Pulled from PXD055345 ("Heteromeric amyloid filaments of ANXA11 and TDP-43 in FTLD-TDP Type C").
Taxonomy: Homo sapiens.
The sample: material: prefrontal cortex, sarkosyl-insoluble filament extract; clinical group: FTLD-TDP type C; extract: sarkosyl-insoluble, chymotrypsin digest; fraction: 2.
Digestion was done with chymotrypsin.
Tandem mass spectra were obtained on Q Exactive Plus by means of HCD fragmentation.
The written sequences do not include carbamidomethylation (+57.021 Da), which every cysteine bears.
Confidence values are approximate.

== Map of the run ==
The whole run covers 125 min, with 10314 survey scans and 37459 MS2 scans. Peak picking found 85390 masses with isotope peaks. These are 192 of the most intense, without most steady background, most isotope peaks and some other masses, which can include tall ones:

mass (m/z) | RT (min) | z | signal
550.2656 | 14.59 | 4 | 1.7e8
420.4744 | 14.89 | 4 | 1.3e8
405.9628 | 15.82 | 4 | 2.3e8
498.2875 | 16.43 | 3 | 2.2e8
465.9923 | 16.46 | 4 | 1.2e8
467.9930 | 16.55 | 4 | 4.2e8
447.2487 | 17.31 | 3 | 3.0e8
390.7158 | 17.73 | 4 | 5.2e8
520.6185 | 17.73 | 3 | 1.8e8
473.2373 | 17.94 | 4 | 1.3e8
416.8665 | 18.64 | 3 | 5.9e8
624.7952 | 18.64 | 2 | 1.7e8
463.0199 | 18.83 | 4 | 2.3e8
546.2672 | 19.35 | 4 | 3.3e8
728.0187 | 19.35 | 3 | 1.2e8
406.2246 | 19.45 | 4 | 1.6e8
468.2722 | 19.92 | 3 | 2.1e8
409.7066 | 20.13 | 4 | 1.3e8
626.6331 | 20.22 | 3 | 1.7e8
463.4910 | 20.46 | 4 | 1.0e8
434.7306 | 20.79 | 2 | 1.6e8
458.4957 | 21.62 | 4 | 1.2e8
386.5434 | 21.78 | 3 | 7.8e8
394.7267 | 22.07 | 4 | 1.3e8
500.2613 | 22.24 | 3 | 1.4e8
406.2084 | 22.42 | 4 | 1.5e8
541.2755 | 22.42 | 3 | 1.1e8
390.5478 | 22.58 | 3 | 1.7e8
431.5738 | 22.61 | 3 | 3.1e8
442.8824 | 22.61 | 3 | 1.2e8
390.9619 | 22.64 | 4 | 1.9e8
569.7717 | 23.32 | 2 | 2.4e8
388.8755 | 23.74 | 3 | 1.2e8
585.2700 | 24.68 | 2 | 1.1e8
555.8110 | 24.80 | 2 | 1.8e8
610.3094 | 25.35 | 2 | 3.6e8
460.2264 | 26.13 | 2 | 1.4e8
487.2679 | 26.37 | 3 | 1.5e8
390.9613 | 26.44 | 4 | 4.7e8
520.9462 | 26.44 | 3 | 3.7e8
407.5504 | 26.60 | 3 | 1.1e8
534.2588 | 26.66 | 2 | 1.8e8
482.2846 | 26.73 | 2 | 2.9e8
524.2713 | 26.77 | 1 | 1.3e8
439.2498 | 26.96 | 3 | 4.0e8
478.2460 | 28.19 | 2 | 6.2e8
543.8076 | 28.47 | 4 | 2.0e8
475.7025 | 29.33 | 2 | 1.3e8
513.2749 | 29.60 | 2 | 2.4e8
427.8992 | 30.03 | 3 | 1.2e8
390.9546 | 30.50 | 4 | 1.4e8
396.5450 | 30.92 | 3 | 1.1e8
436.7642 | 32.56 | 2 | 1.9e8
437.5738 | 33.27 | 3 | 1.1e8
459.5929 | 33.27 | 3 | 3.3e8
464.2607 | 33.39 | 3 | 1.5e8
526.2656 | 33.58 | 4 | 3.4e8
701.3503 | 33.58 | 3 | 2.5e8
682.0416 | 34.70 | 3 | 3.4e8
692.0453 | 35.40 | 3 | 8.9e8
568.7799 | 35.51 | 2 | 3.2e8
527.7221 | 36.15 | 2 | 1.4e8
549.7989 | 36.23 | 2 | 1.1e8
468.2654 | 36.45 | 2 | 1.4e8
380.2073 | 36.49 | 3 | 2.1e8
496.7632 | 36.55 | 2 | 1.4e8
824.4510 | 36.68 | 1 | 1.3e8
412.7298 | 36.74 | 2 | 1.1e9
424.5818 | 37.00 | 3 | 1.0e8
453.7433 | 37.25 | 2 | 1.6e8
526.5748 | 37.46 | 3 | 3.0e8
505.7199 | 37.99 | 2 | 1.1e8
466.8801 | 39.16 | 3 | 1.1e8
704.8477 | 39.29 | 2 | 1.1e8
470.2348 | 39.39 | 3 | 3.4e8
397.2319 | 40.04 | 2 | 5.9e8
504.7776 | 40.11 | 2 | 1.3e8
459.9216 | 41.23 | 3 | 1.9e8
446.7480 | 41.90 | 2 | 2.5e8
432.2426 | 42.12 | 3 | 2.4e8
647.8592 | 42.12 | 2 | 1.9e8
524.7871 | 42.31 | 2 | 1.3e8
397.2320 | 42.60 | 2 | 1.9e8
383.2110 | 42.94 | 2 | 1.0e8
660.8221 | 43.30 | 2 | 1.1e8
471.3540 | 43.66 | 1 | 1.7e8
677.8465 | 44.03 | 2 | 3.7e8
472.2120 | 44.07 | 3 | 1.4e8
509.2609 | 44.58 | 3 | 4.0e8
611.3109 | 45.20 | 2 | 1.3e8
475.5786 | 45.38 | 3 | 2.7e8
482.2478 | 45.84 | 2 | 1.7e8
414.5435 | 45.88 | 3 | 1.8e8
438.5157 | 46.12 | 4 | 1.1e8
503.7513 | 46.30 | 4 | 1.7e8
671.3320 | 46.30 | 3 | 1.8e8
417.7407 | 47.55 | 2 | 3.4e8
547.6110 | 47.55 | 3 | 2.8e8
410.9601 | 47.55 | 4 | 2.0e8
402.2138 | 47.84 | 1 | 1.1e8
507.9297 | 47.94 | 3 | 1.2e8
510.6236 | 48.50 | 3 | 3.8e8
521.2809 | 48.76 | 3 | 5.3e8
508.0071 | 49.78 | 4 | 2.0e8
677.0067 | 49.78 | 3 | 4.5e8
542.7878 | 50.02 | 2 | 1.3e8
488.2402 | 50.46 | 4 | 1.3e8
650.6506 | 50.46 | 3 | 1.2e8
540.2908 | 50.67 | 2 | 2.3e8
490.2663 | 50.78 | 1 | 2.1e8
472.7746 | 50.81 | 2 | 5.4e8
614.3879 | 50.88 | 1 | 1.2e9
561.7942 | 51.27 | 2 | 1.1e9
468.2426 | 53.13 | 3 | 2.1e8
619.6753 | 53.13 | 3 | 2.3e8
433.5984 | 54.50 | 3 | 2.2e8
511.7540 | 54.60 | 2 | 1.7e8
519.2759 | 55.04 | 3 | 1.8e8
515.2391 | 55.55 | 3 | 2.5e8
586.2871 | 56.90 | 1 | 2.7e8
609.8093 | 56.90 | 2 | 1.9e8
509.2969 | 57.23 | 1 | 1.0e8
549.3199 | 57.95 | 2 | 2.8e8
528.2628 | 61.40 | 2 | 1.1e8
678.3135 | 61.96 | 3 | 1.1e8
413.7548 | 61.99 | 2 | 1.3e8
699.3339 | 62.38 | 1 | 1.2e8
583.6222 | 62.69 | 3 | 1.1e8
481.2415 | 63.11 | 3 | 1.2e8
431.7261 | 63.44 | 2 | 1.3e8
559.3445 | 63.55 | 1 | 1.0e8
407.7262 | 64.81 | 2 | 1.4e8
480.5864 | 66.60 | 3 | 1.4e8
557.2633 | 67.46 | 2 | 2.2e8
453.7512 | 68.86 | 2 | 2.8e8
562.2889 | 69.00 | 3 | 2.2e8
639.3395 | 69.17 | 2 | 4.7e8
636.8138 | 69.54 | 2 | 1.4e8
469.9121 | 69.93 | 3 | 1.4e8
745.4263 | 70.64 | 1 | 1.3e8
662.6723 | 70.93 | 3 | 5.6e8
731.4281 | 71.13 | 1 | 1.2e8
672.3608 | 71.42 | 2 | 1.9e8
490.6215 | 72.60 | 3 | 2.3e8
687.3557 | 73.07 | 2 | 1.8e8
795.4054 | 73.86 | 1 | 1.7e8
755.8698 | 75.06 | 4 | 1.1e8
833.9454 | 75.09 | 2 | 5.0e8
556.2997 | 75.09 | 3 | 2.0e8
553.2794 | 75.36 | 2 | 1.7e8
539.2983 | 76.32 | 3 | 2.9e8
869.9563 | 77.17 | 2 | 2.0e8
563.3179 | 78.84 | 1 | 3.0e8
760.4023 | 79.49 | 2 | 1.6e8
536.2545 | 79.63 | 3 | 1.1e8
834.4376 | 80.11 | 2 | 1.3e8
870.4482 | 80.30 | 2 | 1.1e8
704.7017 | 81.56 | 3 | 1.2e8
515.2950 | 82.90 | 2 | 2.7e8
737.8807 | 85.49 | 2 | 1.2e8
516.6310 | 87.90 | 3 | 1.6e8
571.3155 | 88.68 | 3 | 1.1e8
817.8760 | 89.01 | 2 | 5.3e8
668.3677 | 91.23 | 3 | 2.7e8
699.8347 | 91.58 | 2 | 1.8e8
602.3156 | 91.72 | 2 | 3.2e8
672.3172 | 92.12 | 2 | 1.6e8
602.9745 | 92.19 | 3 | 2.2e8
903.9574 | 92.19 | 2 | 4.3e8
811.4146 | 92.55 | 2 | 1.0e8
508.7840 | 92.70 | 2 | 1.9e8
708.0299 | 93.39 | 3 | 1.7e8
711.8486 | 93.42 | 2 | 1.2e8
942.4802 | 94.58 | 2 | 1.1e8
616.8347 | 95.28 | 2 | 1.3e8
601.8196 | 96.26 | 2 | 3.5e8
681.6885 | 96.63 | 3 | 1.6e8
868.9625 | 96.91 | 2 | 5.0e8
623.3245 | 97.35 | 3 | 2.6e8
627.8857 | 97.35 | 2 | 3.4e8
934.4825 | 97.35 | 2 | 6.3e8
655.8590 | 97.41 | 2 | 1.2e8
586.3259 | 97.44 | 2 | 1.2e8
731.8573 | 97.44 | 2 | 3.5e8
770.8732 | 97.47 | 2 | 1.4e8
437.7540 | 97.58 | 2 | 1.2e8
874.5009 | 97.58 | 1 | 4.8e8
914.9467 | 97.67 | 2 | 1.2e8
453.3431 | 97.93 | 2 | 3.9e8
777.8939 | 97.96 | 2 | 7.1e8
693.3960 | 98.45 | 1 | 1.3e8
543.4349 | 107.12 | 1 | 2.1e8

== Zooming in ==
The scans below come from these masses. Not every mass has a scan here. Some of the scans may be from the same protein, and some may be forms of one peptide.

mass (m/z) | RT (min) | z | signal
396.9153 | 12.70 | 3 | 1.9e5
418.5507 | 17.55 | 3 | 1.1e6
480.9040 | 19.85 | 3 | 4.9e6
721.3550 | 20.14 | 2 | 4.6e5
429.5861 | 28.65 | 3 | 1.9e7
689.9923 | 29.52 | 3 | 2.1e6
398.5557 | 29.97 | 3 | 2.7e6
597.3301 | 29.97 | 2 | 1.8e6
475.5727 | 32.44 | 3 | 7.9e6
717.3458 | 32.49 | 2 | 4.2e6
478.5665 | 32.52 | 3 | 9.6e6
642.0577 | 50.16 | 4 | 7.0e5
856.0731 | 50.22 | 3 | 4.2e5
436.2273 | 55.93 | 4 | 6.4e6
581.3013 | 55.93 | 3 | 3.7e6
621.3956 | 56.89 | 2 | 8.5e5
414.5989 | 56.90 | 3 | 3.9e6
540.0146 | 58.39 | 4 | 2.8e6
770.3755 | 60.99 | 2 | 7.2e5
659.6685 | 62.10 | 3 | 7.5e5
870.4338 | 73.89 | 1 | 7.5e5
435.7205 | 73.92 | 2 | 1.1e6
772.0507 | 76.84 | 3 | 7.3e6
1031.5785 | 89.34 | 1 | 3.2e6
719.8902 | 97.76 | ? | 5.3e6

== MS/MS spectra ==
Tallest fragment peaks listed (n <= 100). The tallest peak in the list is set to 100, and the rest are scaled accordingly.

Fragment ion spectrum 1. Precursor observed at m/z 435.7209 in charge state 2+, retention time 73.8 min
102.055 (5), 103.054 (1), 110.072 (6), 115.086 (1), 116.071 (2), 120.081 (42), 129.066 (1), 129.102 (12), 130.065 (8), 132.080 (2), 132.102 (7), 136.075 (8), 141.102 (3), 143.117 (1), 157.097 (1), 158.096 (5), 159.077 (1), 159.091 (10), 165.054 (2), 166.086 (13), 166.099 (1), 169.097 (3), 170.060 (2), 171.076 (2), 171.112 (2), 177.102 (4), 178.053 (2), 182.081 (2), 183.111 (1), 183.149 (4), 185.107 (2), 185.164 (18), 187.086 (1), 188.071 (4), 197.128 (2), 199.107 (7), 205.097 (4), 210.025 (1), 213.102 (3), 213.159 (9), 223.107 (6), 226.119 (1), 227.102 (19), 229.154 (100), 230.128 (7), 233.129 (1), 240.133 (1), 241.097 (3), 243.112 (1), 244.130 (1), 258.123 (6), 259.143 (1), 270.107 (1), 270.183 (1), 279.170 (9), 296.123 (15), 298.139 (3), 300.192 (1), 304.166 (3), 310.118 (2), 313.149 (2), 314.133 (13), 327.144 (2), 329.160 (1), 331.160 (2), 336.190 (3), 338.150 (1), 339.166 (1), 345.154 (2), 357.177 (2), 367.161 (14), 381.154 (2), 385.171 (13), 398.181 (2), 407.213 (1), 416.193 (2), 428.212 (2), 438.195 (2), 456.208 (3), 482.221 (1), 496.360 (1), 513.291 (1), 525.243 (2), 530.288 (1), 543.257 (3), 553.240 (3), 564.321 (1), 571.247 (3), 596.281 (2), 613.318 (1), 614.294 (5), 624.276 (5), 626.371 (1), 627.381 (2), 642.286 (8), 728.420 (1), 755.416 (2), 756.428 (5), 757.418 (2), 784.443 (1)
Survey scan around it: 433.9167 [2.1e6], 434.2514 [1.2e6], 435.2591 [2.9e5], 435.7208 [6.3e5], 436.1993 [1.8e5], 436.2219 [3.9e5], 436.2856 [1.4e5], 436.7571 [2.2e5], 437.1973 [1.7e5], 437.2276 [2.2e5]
Interpretation: WAPESAPL [0.98]
Labelled peaks: 102.055 imm(E), 132.102 y1, 159.091 imm(W), 229.154 y2, 230.128 a2, 258.123 b2, 296.123 internal PES-H2O, 298.139 internal APE, 300.192 y3, 314.133 internal PES, 385.171 internal APES, 482.221 internal PESAP, 543.257 a5, 553.240 b5-H2O, 571.247 b5, 613.318 y6, 614.294 a6, 624.276 b6-H2O, 642.286 b6

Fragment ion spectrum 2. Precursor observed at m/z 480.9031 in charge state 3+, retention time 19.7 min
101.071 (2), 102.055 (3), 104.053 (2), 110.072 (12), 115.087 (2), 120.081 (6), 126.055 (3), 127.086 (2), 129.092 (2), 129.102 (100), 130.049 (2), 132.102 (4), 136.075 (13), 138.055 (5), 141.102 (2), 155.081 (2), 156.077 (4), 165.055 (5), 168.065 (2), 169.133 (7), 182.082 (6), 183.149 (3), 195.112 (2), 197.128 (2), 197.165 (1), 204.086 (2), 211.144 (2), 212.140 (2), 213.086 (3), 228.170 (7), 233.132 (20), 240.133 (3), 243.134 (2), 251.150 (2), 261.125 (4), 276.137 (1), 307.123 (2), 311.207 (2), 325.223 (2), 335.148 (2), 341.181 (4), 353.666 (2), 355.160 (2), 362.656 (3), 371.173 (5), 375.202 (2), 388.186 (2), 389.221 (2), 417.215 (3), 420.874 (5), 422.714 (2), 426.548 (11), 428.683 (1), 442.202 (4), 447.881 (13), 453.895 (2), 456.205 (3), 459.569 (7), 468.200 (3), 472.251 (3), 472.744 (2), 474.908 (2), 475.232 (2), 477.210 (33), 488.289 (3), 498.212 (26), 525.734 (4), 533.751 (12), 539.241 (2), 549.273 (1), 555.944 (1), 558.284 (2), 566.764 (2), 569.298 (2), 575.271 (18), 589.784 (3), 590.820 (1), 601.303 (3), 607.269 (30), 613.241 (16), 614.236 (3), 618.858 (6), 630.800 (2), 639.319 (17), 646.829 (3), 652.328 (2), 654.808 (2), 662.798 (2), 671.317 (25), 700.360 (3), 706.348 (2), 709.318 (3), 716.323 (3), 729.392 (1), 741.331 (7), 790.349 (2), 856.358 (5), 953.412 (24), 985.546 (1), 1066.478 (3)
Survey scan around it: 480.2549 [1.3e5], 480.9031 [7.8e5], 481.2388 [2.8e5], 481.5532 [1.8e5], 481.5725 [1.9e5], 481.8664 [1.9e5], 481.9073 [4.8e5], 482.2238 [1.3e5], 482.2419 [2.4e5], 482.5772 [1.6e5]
Interpretation: VKM[+15.9949]LPDKDCRY [0.99]
Labelled peaks: 104.053 imm(M), 136.075 imm(Y), 182.082 y1, 211.144 b2-NH3, 228.170 b2, 307.123 y4++, 311.207 b3-CH4SO, 341.181 internal PDK, 362.656 y5-NH3++, 371.173 y5++, 375.202 b3, 389.221 internal KM[+15.9949]L, 428.683 y6++, 447.881 y10+++, 456.205 internal PDKD, 459.569 precursor-CH4SO+++, 468.200 y7-H2O++, 472.251 b8++, 475.232 precursor-NH3+++, 477.210 y7++, 488.289 b4, 498.212 y3, 533.751 y8++, 575.271 y9-CH4SO++, 607.269 y9++, 613.241 y4, 639.319 y10-CH4SO++, 662.798 y10-NH3++, 671.317 y10++, 741.331 y5, 856.358 y6, 953.412 y7

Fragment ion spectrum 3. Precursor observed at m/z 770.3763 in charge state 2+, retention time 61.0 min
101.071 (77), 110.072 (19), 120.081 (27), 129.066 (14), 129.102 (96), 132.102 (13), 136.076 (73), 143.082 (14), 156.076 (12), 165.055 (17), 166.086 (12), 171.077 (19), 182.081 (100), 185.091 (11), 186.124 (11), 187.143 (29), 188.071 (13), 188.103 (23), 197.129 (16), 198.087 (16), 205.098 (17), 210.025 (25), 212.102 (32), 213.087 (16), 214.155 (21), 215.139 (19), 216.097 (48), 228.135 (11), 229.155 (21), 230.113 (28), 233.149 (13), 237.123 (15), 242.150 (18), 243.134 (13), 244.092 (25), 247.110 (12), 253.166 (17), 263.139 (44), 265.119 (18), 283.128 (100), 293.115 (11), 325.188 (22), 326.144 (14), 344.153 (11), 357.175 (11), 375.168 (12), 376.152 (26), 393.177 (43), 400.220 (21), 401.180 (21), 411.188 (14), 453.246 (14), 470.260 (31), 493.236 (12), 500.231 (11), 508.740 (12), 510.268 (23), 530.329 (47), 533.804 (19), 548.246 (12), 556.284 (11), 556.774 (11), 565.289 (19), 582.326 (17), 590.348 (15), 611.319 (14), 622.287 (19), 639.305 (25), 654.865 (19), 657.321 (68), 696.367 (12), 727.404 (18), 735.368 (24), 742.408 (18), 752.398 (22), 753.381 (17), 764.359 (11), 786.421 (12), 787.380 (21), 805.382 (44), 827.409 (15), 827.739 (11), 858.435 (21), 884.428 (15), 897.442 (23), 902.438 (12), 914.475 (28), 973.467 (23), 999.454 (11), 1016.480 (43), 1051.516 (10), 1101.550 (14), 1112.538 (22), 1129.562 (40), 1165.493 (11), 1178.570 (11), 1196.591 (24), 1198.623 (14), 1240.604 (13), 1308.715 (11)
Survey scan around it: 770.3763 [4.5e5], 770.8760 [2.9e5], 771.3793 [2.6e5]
Interpretation: NTQGFKEPNIQTY [0.99]
Labelled peaks: 101.071 imm(Q), 120.081 imm(F), 136.076 imm(Y), 182.081 y1, 188.103 a2, 198.087 b2-H2O, 216.097 b2, 265.119 y2-H2O, 283.128 y2, 325.188 internal PNI, 326.144 b3-H2O, 344.153 b3, 393.177 y3-H2O, 401.180 b4, 411.188 y3, 453.246 internal PNIQ, 500.231 b9-NH3++, 508.740 b9++, 548.246 b5, 556.284 b10-H2O++, 556.774 b10-NH3++, 565.289 b10++, 735.368 y6, 787.380 b7-H2O, 805.382 b7, 884.428 b8-H2O, 902.438 b8, 999.454 b9-NH3, 1016.480 b9, 1112.538 b10-NH3, 1129.562 b10, 1178.570 y10-H2O, 1196.591 y10, 1240.604 b11-NH3

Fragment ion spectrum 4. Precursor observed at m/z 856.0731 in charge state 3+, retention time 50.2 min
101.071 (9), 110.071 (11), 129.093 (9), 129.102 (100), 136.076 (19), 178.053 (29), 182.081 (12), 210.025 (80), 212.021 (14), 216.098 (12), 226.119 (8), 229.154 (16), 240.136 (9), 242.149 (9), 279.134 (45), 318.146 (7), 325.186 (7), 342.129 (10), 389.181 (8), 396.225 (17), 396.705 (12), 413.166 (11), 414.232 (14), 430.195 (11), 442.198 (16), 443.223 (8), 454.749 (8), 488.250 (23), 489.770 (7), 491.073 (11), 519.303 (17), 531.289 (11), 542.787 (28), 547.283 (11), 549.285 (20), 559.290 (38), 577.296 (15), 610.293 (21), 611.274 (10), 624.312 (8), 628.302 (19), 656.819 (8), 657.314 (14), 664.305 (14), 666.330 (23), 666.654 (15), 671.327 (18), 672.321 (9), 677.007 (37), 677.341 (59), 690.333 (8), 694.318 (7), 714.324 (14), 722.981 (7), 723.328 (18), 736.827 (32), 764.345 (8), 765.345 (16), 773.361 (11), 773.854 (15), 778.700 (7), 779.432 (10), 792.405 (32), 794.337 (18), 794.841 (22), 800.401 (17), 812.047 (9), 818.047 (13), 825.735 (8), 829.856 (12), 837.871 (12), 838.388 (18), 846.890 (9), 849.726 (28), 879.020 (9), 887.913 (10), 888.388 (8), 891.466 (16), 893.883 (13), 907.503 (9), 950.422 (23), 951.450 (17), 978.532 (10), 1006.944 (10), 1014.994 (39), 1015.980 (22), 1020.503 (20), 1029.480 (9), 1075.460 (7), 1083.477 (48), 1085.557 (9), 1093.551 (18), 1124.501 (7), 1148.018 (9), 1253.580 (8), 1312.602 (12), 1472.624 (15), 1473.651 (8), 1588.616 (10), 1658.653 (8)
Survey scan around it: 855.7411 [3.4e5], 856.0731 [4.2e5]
Interpretation: TGIKHELQAN[+0.9840]CYEEVKDRCTL isolated at M+1 [0.90]
Labelled peaks: 101.071 imm(Q), 110.071 imm(H), 136.076 imm(Y), 396.705 y6++, 489.770 b9++, 519.303 b5-H2O, 547.283 b10++, 549.285 y4, 656.819 y10++, 657.314 y10++ isotope, 664.305 y5, 736.827 y11++, 764.345 b13-H2O++, 773.361 b13++, 779.432 b7, 792.405 y6, 794.337 y12++, 794.841 y12++ isotope, 829.856 y13++, 837.871 b14++, 849.726 precursor-H2O+++, 891.466 y7, 893.883 y14++, 907.503 b8, 950.422 y15++, 951.450 b16++, 978.532 b9, 1020.503 y8, 1083.477 y17++, 1093.551 b10, 1253.580 b11, 1312.602 y10, 1472.624 y11

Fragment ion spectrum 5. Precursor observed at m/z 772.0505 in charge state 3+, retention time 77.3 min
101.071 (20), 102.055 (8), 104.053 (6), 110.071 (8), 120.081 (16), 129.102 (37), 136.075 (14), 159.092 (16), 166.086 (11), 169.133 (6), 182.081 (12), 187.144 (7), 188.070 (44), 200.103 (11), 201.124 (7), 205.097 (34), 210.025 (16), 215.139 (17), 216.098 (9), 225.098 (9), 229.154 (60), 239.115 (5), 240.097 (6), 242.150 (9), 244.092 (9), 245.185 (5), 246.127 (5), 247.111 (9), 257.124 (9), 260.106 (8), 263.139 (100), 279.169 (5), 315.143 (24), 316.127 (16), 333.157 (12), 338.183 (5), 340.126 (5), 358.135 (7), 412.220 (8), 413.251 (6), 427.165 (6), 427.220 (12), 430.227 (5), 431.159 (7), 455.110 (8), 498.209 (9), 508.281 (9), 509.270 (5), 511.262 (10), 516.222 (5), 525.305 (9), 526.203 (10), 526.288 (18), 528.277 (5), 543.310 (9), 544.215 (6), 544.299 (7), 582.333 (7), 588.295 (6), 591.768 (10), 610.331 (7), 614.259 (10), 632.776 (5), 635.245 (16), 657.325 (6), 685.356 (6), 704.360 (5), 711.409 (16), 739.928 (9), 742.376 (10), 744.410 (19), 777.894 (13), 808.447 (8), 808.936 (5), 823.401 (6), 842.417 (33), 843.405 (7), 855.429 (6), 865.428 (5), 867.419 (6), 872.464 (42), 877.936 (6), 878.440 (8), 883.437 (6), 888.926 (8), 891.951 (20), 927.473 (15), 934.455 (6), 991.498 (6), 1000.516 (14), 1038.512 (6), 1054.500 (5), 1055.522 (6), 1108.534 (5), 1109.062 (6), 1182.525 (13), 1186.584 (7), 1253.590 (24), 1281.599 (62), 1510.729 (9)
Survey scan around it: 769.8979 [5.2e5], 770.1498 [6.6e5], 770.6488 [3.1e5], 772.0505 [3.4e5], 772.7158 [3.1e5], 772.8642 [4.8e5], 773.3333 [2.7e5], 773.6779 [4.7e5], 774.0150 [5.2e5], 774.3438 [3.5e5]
Interpretation: GNKIDLSEQRQVDAEVAQQW [0.90]
Labelled peaks: 101.071 imm(Q), 102.055 imm(E), 159.092 imm(W), 205.097 y1, 315.143 y2-H2O, 316.127 y2-NH3, 333.157 y2, 413.251 b4, 528.277 b5, 742.376 b13++, 777.894 b14++, 842.417 b15++, 883.437 b16-NH3++, 891.951 b16++, 927.473 b17++, 991.498 b18++, 1055.522 b19++

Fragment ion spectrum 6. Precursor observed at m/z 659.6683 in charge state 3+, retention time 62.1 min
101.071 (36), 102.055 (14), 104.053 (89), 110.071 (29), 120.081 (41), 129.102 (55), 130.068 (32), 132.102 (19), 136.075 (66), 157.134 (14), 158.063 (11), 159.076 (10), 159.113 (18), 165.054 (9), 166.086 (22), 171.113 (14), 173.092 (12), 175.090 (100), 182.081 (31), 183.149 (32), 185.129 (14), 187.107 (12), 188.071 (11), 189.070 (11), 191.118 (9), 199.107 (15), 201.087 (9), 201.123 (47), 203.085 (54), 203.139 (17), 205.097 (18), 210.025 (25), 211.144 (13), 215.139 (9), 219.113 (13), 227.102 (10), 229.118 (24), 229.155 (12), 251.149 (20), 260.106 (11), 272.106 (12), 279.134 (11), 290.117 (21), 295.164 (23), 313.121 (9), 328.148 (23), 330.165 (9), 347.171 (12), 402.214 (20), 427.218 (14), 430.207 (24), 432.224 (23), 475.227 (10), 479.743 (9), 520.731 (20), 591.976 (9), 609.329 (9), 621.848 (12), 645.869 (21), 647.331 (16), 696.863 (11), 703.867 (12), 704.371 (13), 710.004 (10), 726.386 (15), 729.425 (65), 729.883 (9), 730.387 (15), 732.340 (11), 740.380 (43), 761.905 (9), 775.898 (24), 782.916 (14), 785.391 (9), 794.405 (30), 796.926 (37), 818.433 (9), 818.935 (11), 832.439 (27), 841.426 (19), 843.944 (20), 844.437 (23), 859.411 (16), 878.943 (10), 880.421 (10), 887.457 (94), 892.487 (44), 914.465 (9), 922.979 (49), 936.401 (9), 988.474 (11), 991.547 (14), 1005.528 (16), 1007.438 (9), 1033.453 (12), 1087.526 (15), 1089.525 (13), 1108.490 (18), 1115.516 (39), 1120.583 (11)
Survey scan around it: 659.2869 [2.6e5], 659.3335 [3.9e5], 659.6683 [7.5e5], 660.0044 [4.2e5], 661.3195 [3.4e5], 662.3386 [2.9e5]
Interpretation: MASVETDRGVKEQLHLY isolated at M+1 [0.99]
Labelled peaks: 101.071 imm(Q), 102.055 imm(E), 104.053 imm(M), 110.071 imm(H), 136.075 imm(Y), 175.090 a2, 182.081 y1, 203.085 b2, 272.106 b3-H2O, 290.117 b3, 295.164 y2, 330.165 internal VET, 430.207 internal TDRG, 432.224 y3, 591.976 y15+++, 621.848 y10++, 729.883 y12++, 730.387 y12++ isotope, 785.391 y6-NH3, 794.405 y13++, 841.426 b15++, 843.944 y14++, 878.943 y15-NH3++, 887.457 y15++, 914.465 y16-NH3++, 922.979 y16++

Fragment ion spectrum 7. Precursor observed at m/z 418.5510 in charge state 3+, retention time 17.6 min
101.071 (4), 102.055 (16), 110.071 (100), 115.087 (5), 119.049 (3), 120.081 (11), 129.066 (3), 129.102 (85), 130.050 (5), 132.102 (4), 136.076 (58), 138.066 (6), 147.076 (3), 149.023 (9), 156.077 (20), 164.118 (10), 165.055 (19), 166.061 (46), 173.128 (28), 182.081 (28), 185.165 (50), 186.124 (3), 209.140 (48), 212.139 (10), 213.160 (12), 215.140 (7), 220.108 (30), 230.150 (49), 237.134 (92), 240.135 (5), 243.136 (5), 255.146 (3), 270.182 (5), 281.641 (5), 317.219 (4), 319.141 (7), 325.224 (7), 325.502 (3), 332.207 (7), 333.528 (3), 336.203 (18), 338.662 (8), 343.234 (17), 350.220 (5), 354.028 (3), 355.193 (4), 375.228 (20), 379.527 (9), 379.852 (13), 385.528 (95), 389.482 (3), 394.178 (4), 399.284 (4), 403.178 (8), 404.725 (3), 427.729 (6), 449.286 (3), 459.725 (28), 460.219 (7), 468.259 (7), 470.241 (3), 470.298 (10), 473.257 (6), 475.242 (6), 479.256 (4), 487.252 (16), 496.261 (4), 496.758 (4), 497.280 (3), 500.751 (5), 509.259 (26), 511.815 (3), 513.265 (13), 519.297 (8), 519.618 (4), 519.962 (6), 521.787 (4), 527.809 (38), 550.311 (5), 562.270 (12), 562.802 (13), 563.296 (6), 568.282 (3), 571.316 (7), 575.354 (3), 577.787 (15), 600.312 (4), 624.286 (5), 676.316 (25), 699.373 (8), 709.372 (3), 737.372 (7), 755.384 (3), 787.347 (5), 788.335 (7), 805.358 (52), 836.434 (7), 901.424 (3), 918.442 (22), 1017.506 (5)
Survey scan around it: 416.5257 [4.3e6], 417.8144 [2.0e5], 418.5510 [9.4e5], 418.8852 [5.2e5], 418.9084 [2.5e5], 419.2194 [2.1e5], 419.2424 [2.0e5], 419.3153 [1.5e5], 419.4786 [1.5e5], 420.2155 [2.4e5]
Interpretation: VHVIENSRHY [0.99]
Labelled peaks: 102.055 imm(E), 110.071 imm(H), 136.076 imm(Y), 182.081 y1, 185.165 internal VI-CO, 209.140 a2, 213.160 internal VI, 215.140 internal IE-CO, 237.134 b2, 243.136 internal IE, 281.641 y4++, 319.141 y2, 336.203 b3, 338.662 y5++, 350.220 internal HVI, 385.528 y9+++, 394.178 y6-H2O++, 449.286 b4, 459.725 y7++, 468.259 b8++, 475.242 y3, 500.751 y8-NH3++, 509.259 y8++, 562.270 y4, 577.787 y9++, 676.316 y5, 787.347 y6-H2O, 788.335 y6-NH3, 805.358 y6, 901.424 y7-NH3, 918.442 y7, 1017.506 y8

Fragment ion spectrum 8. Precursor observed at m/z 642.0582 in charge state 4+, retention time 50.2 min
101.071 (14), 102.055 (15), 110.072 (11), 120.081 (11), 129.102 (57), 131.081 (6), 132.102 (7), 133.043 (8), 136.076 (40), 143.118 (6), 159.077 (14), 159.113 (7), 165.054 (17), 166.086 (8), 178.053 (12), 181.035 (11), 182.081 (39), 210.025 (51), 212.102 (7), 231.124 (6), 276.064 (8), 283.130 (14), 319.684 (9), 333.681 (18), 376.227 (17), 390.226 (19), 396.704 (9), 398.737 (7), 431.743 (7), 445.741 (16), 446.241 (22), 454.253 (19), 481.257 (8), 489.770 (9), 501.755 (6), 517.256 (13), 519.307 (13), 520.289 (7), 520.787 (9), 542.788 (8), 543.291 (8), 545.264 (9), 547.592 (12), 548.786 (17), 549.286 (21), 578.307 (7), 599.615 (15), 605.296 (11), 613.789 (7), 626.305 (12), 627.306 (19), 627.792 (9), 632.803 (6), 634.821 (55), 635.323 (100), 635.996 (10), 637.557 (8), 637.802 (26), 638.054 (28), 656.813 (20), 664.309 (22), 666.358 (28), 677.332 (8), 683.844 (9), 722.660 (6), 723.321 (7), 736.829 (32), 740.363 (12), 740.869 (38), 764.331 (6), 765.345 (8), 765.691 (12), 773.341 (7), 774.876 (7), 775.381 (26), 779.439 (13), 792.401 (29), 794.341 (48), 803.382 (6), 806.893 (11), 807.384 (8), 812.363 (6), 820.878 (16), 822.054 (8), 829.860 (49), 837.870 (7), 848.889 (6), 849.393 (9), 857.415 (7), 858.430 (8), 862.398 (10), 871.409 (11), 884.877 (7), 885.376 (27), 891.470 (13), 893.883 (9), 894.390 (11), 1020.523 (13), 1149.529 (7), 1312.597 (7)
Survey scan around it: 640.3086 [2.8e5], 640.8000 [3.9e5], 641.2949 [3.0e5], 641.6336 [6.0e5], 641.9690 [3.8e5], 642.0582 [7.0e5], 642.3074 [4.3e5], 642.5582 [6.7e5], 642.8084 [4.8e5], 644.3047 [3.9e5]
Interpretation: TGIKHELQAN[+0.9840]CYEEVKDRCTL [0.99]
Labelled peaks: 101.071 imm(Q), 102.055 imm(E), 110.072 imm(H), 131.081 a2, 132.102 y1, 133.043 imm(C(cam)), 136.076 imm(Y), 159.077 b2, 276.064 internal N[+0.9840]C, 333.681 b6++, 390.226 b7++, 396.704 y6++, 445.741 b8-NH3++, 446.241 y7++, 454.253 b8++, 481.257 b9-NH3++, 489.770 b9++, 501.755 y8-H2O++, 519.307 b5-H2O, 520.289 b5-NH3, 549.286 y4, 627.306 b11++, 637.557 precursor-H2O++++, 637.802 precursor-NH3++++, 638.054 precursor-NH3++++ isotope, 656.813 y10++, 664.309 y5, 666.358 b6, 722.660 y17+++, 736.829 y11++, 765.345 y18+++, 773.341 b13++, 775.381 y6-NH3, 779.439 b7, 792.401 y6, 794.341 y12++, 822.054 y20+++, 829.860 y13++, 837.870 b14++, 884.877 y14-H2O++, 885.376 y14-NH3++, 891.470 y7, 893.883 y14++, 894.390 y14++ isotope, 1020.523 y8, 1312.597 y10

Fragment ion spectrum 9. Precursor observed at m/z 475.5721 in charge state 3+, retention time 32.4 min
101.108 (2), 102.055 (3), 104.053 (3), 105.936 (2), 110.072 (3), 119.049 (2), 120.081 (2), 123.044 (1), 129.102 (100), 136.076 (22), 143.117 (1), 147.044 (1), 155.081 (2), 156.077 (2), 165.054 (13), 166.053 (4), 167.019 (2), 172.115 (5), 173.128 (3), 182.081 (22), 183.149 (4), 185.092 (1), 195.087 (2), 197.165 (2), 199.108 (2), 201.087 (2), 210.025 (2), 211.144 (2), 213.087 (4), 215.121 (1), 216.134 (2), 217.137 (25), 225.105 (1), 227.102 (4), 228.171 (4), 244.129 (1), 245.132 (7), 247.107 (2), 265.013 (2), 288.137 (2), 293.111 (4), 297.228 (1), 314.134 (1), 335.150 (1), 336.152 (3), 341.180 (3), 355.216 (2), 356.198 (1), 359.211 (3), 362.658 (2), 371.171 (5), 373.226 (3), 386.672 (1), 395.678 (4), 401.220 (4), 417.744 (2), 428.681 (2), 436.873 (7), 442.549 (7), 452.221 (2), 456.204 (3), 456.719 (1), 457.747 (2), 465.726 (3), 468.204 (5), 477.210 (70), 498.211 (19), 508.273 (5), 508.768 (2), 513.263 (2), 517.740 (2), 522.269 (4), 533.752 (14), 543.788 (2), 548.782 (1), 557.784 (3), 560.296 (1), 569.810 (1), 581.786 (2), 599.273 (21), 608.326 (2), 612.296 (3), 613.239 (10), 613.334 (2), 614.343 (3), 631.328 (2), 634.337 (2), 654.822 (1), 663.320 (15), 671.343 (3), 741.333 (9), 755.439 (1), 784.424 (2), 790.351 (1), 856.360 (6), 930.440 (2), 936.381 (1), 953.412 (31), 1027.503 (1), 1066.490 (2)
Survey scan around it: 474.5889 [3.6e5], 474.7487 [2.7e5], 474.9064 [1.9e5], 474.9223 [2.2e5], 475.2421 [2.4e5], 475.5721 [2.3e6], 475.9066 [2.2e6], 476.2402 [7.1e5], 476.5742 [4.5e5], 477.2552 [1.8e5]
Compared with scan 2, the neutral mass is about 15.99 Da lighter. The peaks in common include that scan's y4, y5, y5++, y6, y6++, y7, y7++ and y8++. Shifted by that mass, divided by the ion's charge: scan 2's b3 to 359.211, y9++ to 599.273, y10++ to 663.320, y10+++ to 442.549.
Interpretation: VKMLPDKDCRY [0.99]
Labelled peaks: 101.108 imm(K), 104.053 imm(M), 136.076 imm(Y), 182.081 y1, 185.092 internal PD-CO, 211.144 b2-NH3, 213.087 internal PD, 216.134 internal DK-CO, 217.137 internal ML-CO, 228.171 b2, 244.129 internal DK, 245.132 internal ML, 341.180 internal PDK, 359.211 b3, 362.658 y5-NH3++, 371.171 y5++, 373.226 internal KML, 428.681 y6++, 442.549 y10+++, 468.204 y7-H2O++, 477.210 y7++, 498.211 y3, 533.752 y8++, 599.273 y9++, 613.239 y4, 663.320 y10++, 741.333 y5, 856.360 y6, 936.381 y7-NH3, 953.412 y7, 1066.490 y8

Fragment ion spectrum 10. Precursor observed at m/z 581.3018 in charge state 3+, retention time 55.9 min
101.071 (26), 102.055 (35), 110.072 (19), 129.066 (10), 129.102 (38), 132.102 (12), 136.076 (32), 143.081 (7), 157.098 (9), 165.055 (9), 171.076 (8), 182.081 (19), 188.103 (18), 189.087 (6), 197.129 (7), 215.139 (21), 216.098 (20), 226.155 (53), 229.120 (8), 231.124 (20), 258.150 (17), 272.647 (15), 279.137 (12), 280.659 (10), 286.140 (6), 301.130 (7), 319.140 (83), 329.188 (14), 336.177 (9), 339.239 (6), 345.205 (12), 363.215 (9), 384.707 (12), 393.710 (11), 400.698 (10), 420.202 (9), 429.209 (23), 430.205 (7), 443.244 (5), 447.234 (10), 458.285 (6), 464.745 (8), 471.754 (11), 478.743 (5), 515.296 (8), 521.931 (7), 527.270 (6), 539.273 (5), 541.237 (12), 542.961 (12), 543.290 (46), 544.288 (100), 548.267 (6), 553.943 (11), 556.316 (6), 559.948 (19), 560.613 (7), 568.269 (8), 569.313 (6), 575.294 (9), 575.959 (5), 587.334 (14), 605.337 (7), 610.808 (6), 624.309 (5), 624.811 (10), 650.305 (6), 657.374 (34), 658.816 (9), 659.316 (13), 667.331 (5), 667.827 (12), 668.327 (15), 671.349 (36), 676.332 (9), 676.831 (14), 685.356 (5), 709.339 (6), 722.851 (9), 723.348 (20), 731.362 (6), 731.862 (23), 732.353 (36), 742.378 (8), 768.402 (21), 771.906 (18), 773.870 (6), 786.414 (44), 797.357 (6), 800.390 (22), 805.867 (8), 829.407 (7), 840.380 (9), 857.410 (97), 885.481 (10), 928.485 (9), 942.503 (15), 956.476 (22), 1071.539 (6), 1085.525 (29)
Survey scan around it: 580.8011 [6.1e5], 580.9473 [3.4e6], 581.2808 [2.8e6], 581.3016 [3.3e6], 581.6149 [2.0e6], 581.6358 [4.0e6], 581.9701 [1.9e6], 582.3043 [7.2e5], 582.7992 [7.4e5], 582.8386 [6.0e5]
Interpretation: DTRGLQEGVELPKHY [0.99]
Labelled peaks: 101.071 imm(Q), 102.055 imm(E), 110.072 imm(H), 129.102 internal GV-CO, 136.076 imm(Y), 157.098 internal GV, 182.081 y1, 189.087 a2, 226.155 internal PK, 229.120 internal VE, 272.647 y4++, 286.140 internal EGV, 301.130 y2-H2O, 319.140 y2, 329.188 y5++, 336.177 b6++, 339.239 internal LPK, 363.215 internal PKH, 384.707 y6-H2O++, 393.710 y6++, 400.698 b7++, 420.202 b8-H2O++, 429.209 b8++, 430.205 b4, 443.244 y7++, 447.234 y3, 471.754 y8++, 478.743 b9++, 515.296 a5, 542.961 y14+++, 543.290 b5, 544.288 y4, 575.294 precursor-H2O+++, 657.374 y5, 671.349 b6, 685.356 y12++, 768.402 y6-H2O, 771.906 b14-H2O++, 786.414 y6, 800.390 b7, 840.380 b8-NH3, 857.410 b8, 885.481 y7, 928.485 a9, 942.503 y8, 956.476 b9, 1071.539 y9, 1085.525 b10

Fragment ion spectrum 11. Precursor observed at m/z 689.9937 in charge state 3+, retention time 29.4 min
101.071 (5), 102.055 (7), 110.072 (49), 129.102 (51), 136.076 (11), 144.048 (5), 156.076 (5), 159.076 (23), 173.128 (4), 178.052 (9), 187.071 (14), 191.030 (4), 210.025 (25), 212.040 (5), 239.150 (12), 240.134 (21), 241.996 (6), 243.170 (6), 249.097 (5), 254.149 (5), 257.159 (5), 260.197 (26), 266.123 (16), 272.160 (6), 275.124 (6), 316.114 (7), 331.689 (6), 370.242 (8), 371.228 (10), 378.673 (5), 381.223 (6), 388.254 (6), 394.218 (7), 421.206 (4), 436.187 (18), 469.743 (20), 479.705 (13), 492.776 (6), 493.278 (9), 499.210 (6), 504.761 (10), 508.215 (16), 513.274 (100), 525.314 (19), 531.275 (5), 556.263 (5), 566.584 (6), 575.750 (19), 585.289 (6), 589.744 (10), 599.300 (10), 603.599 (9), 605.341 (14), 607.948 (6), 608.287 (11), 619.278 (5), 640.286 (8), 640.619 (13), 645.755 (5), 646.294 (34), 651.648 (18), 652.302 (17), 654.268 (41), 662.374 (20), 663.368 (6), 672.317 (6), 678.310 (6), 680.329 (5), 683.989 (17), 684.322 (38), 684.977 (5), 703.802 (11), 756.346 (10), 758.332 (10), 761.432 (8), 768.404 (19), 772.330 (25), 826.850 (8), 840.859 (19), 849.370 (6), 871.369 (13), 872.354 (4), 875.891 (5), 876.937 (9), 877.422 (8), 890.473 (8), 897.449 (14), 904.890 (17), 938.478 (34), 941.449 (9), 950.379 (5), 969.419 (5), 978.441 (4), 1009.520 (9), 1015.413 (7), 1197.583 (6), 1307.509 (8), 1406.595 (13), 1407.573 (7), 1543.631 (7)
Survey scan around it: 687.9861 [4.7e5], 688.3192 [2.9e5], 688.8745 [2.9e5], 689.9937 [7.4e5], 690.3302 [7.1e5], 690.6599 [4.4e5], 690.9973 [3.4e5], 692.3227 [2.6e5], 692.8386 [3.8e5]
Interpretation: unassigned

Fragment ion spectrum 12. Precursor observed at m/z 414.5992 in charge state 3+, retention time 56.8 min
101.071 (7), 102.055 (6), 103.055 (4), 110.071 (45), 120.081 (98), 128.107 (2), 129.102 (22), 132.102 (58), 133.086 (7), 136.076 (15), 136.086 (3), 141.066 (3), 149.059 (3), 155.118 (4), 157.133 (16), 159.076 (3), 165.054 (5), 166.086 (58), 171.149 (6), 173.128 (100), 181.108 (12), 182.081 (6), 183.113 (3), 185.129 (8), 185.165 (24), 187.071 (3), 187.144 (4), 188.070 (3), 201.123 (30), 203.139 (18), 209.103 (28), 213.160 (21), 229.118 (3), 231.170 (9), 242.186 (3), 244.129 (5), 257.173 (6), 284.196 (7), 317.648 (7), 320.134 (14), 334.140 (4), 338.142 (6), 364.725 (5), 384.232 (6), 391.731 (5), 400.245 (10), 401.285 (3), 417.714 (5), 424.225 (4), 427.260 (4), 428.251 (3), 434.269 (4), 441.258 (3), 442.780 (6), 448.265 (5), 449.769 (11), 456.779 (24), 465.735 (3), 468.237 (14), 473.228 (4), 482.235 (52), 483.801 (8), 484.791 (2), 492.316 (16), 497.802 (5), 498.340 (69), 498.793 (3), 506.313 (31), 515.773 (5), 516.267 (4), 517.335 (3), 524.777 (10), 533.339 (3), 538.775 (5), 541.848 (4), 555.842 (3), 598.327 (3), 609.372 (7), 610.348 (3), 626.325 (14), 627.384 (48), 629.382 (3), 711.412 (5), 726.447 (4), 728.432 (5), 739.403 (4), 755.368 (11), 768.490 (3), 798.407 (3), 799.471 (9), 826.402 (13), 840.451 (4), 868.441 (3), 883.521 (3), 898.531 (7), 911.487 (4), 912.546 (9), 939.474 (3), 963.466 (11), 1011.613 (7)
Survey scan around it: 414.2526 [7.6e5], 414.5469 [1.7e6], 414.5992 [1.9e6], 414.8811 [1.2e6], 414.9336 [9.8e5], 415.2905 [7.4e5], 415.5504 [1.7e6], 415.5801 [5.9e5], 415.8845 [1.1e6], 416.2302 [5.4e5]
Interpretation: KDKKEVAIVVL [0.99]
Labelled peaks: 102.055 imm(E), 132.102 y1, 213.160 y2-H2O, 231.170 y2, 244.129 b2, 364.725 b6++, 391.731 b7-NH3++, 400.245 b7++, 448.265 b8-NH3++, 456.779 b8++, 497.802 b9-NH3++, 506.313 b9++, 555.842 b10++, 711.412 b6-NH3, 728.432 b6, 799.471 b7, 912.546 b8, 1011.613 b9

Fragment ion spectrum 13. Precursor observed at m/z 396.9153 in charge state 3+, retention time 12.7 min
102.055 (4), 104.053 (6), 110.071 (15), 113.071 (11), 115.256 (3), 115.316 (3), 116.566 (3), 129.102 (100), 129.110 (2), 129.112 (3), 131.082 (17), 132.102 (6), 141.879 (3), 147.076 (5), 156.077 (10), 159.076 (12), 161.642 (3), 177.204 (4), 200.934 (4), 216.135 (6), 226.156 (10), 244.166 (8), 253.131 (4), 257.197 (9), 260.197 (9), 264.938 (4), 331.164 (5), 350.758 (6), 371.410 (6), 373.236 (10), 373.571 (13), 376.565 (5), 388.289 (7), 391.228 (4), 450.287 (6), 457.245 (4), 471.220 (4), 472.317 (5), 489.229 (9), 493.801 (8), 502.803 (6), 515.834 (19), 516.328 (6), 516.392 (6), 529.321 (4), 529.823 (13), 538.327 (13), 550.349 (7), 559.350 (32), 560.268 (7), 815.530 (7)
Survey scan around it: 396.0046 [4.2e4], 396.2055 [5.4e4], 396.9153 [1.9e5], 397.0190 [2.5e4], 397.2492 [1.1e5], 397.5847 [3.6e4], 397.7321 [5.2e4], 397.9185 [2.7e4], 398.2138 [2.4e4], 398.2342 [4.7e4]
Interpretation: ASSKDAIKKKL [0.99]
Labelled peaks: 131.082 a2, 132.102 y1, 159.076 b2, 260.197 y2, 331.164 internal SKD, 350.758 y6++, 373.236 y10+++, 373.571 y10+++ isotope, 388.289 y3, 471.220 b5-H2O, 472.317 y8++, 489.229 b5, 515.834 y9++, 516.392 y4, 529.321 b10++, 550.349 y10-H2O++, 559.350 y10++, 560.268 b6, 815.530 y7

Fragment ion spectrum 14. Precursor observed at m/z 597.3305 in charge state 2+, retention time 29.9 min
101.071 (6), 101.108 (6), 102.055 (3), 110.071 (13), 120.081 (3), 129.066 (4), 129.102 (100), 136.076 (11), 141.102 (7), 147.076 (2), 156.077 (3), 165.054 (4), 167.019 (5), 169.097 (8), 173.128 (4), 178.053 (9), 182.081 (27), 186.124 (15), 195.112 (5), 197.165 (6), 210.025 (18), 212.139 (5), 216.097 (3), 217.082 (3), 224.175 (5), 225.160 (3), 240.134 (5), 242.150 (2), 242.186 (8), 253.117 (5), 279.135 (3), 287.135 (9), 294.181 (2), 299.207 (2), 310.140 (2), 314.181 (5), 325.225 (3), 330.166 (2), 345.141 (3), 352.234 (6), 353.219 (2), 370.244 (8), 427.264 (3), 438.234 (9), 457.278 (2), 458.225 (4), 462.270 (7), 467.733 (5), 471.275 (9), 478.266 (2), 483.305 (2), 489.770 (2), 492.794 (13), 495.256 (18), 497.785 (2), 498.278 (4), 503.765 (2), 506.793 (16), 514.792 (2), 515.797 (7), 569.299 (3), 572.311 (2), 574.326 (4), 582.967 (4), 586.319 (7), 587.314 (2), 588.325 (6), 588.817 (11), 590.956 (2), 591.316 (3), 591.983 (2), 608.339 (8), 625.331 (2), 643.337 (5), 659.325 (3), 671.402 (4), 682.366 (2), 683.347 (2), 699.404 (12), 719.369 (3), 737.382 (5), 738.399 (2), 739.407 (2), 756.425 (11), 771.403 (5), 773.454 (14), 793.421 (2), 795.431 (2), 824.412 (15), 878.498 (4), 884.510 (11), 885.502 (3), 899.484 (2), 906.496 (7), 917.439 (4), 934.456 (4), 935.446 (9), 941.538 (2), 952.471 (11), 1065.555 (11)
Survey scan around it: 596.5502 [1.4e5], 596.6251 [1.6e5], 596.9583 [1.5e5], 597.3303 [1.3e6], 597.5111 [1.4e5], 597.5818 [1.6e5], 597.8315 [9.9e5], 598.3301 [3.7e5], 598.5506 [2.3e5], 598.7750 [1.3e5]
Interpretation: KLQSEIGKGAY [0.99]
Labelled peaks: 101.071 imm(Q), 101.108 a1, 102.055 imm(E), 129.066 internal GA, 136.076 imm(Y), 182.081 y1, 186.124 internal GK, 216.097 internal QS, 217.082 internal SE, 224.175 b2-H2O, 225.160 b2-NH3, 242.150 internal LQ, 242.186 b2, 253.117 y2, 299.207 internal IGK, 310.140 y3, 314.181 internal GKGA, 330.166 internal SEI, 345.141 internal QSE, 352.234 b3-H2O, 353.219 b3-NH3, 370.244 b3, 438.234 y4, 457.278 b4, 458.225 internal LQSE, 462.270 b9-H2O++, 467.733 y9-H2O++, 471.275 b9++, 495.256 y5, 497.785 b10-H2O++, 498.278 b10-NH3++, 506.793 b10++, 586.319 b5, 588.325 precursor-H2O++, 588.817 precursor-NH3++, 591.316 y6-NH3, 608.339 y6, 699.404 b6, 719.369 y7-H2O, 737.382 y7, 756.425 b7, 824.412 y8, 884.510 b8, 934.456 y9-H2O, 935.446 y9-NH3, 941.538 b9, 952.471 y9, 1065.555 y10

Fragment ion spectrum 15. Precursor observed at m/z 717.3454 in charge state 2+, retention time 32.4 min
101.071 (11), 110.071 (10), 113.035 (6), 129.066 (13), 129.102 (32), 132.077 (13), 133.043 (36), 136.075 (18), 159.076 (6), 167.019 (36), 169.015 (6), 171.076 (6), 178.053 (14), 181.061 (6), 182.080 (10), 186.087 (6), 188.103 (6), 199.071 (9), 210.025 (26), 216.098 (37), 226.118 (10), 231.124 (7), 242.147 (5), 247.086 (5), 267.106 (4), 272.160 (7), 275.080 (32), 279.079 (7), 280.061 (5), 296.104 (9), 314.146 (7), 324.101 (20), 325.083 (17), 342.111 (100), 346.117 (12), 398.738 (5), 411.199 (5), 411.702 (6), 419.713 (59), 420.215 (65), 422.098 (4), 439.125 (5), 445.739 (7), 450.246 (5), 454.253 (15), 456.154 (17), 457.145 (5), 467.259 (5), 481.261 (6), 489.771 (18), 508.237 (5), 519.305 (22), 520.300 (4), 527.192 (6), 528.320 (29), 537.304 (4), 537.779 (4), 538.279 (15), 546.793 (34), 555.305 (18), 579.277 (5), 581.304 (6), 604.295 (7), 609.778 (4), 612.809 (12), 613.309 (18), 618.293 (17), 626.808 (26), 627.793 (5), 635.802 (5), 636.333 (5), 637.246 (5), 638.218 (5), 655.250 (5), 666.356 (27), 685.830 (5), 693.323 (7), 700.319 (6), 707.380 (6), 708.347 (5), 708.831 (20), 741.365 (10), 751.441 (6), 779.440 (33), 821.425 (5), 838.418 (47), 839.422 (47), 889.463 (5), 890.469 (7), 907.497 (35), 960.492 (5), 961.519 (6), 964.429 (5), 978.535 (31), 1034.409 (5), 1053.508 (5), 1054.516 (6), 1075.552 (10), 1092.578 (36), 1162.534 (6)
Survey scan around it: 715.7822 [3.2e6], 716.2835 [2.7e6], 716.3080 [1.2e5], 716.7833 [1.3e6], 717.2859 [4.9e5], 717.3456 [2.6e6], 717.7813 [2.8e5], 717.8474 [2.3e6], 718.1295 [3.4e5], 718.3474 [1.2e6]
Relative to scan 8, the neutral mass is about 1131.53 Da lighter. The peaks in common include that scan's b2, b6, b7, b8++ and b9++.
Interpretation: TGIKHELQANCY [0.99]
Labelled peaks: 101.071 imm(Q), 110.071 imm(H), 133.043 imm(C(cam)), 136.075 imm(Y), 159.076 b2, 182.080 y1, 186.087 internal AN, 247.086 internal NC-CO, 267.106 internal HE, 272.160 b3, 275.080 internal NC, 314.146 internal QAN, 324.101 y2-H2O, 342.111 y2, 346.117 internal ANC, 439.125 y3-NH3, 445.739 b8-NH3++, 454.253 b8++, 456.154 y3, 481.261 b9-NH3++, 489.771 b9++, 519.305 b5-H2O, 527.192 y4, 538.279 b10-NH3++, 546.793 b10++, 618.293 b11-NH3++, 626.808 b11++, 638.218 y5-NH3, 655.250 y5, 666.356 b6, 708.831 precursor-NH3++, 751.441 a7, 779.440 b7, 890.469 b8-NH3, 907.497 b8, 978.535 b9, 1075.552 b10-NH3, 1092.578 b10, 1162.534 y9

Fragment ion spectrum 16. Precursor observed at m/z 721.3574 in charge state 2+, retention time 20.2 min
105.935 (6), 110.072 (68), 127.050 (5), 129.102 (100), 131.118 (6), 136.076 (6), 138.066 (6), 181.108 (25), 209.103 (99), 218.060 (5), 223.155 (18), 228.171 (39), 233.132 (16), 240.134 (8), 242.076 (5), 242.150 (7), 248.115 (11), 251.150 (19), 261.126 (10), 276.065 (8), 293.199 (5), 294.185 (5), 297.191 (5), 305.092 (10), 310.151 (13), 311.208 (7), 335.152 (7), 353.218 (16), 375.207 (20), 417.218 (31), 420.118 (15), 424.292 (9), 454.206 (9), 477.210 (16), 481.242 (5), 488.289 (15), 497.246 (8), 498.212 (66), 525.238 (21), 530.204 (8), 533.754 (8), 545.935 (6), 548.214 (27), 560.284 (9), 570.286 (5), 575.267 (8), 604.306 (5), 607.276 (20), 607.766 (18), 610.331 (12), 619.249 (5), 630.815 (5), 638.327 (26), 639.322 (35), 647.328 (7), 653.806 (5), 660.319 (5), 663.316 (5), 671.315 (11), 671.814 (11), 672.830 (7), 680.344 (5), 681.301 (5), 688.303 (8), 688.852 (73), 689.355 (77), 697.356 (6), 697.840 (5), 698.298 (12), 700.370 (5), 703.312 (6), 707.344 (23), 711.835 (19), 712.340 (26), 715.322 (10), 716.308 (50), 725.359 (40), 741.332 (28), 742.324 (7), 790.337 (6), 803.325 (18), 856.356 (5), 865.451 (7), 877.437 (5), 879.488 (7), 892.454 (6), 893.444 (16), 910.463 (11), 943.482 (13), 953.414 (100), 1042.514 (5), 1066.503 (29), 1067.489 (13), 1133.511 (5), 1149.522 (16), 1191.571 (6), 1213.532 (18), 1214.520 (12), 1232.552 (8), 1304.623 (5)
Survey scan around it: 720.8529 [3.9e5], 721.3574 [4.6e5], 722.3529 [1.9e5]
Interpretation: VKM[+15.9949]LPDKDCRY isolated at M+1 [0.90]
Labelled peaks: 136.076 imm(Y), 228.171 b2, 311.208 b3-CH4SO, 375.207 b3, 424.292 b4-CH4SO, 477.210 y7++, 488.289 b4, 498.212 y3, 525.238 y8-NH3++, 533.754 y8++, 575.267 y9-CH4SO++, 607.276 y9++, 639.322 y10-CH4SO++, 671.315 y10++, 671.814 y10++ isotope, 688.852 precursor-CH4SO++, 689.355 precursor-CH4SO++ isotope, 700.370 b6, 711.835 precursor-H2O++, 712.340 precursor-NH3++, 741.332 y5, 856.356 y6, 879.488 b8-CH4SO, 943.482 b8, 953.414 y7, 1066.503 y8, 1213.532 y9

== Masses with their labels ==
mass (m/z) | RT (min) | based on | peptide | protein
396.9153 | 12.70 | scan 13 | ASSKDAIKKKL | CFL1
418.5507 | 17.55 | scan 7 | VHVIENSRHY | PLD1
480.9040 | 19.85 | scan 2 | VKM[+15.9949]LPDKDCRY | CFL1
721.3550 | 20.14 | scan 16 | VKM[+15.9949]LPDKDCRY isolated at M+1 | CFL1
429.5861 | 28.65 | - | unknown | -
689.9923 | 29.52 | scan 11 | unknown | -
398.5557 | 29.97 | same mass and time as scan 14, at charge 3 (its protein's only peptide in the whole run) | KLQSEIGKGAY | CAMKK1 (rests on one peptide)
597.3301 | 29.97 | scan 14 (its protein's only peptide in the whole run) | KLQSEIGKGAY | CAMKK1 (rests on one peptide)
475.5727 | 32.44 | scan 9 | VKMLPDKDCRY | CFL1
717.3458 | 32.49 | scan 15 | TGIKHELQANCY | CFL1
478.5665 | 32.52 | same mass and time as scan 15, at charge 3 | TGIKHELQANCY | CFL1
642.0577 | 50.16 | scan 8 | TGIKHELQAN[+0.9840]CYEEVKDRCTL | CFL1
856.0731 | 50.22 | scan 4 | TGIKHELQAN[+0.9840]CYEEVKDRCTL isolated at M+1 | CFL1
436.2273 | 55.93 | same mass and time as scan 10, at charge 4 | DTRGLQEGVELPKHY | NKIRAS1
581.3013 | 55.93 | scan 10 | DTRGLQEGVELPKHY | NKIRAS1
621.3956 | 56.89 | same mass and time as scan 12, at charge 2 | KDKKEVAIVVL | NKIRAS1
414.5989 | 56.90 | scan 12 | KDKKEVAIVVL | NKIRAS1
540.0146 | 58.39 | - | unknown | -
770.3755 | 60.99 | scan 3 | NTQGFKEPNIQTY | PLD1
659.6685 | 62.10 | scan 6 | MASVETDRGVKEQLHLY isolated at M+1 | NKIRAS1
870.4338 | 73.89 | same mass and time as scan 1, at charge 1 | WAPESAPL | CFL1 (or a close relative)
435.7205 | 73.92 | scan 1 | WAPESAPL | CFL1 (or a close relative)
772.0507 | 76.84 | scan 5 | GNKIDLSEQRQVDAEVAQQW | NKIRAS1
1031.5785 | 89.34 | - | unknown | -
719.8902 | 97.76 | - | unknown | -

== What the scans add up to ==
- Scans 1, 2, 4, 8, 9, 13, 15 and 16: 5 peptides of Cofilin-1 (CFL1, P23528). These scans cover residues 72-82, 104-111 and 118-149 of its 166 residues. 1 of the peptides could also come from a close relative.
- Scans 3 and 7: 2 peptides of Phospholipase D1 (PLD1, Q13393). These scans cover residues 63-75 and 767-776 of its 1074 residues.
- Scans 5, 6, 10 and 12: 4 peptides of NF-kappa-B inhibitor-interacting Ras-like protein 1 (NKIRAS1, Q9NYS0). These scans cover residues 44-75 and 108-138 of its 192 residues.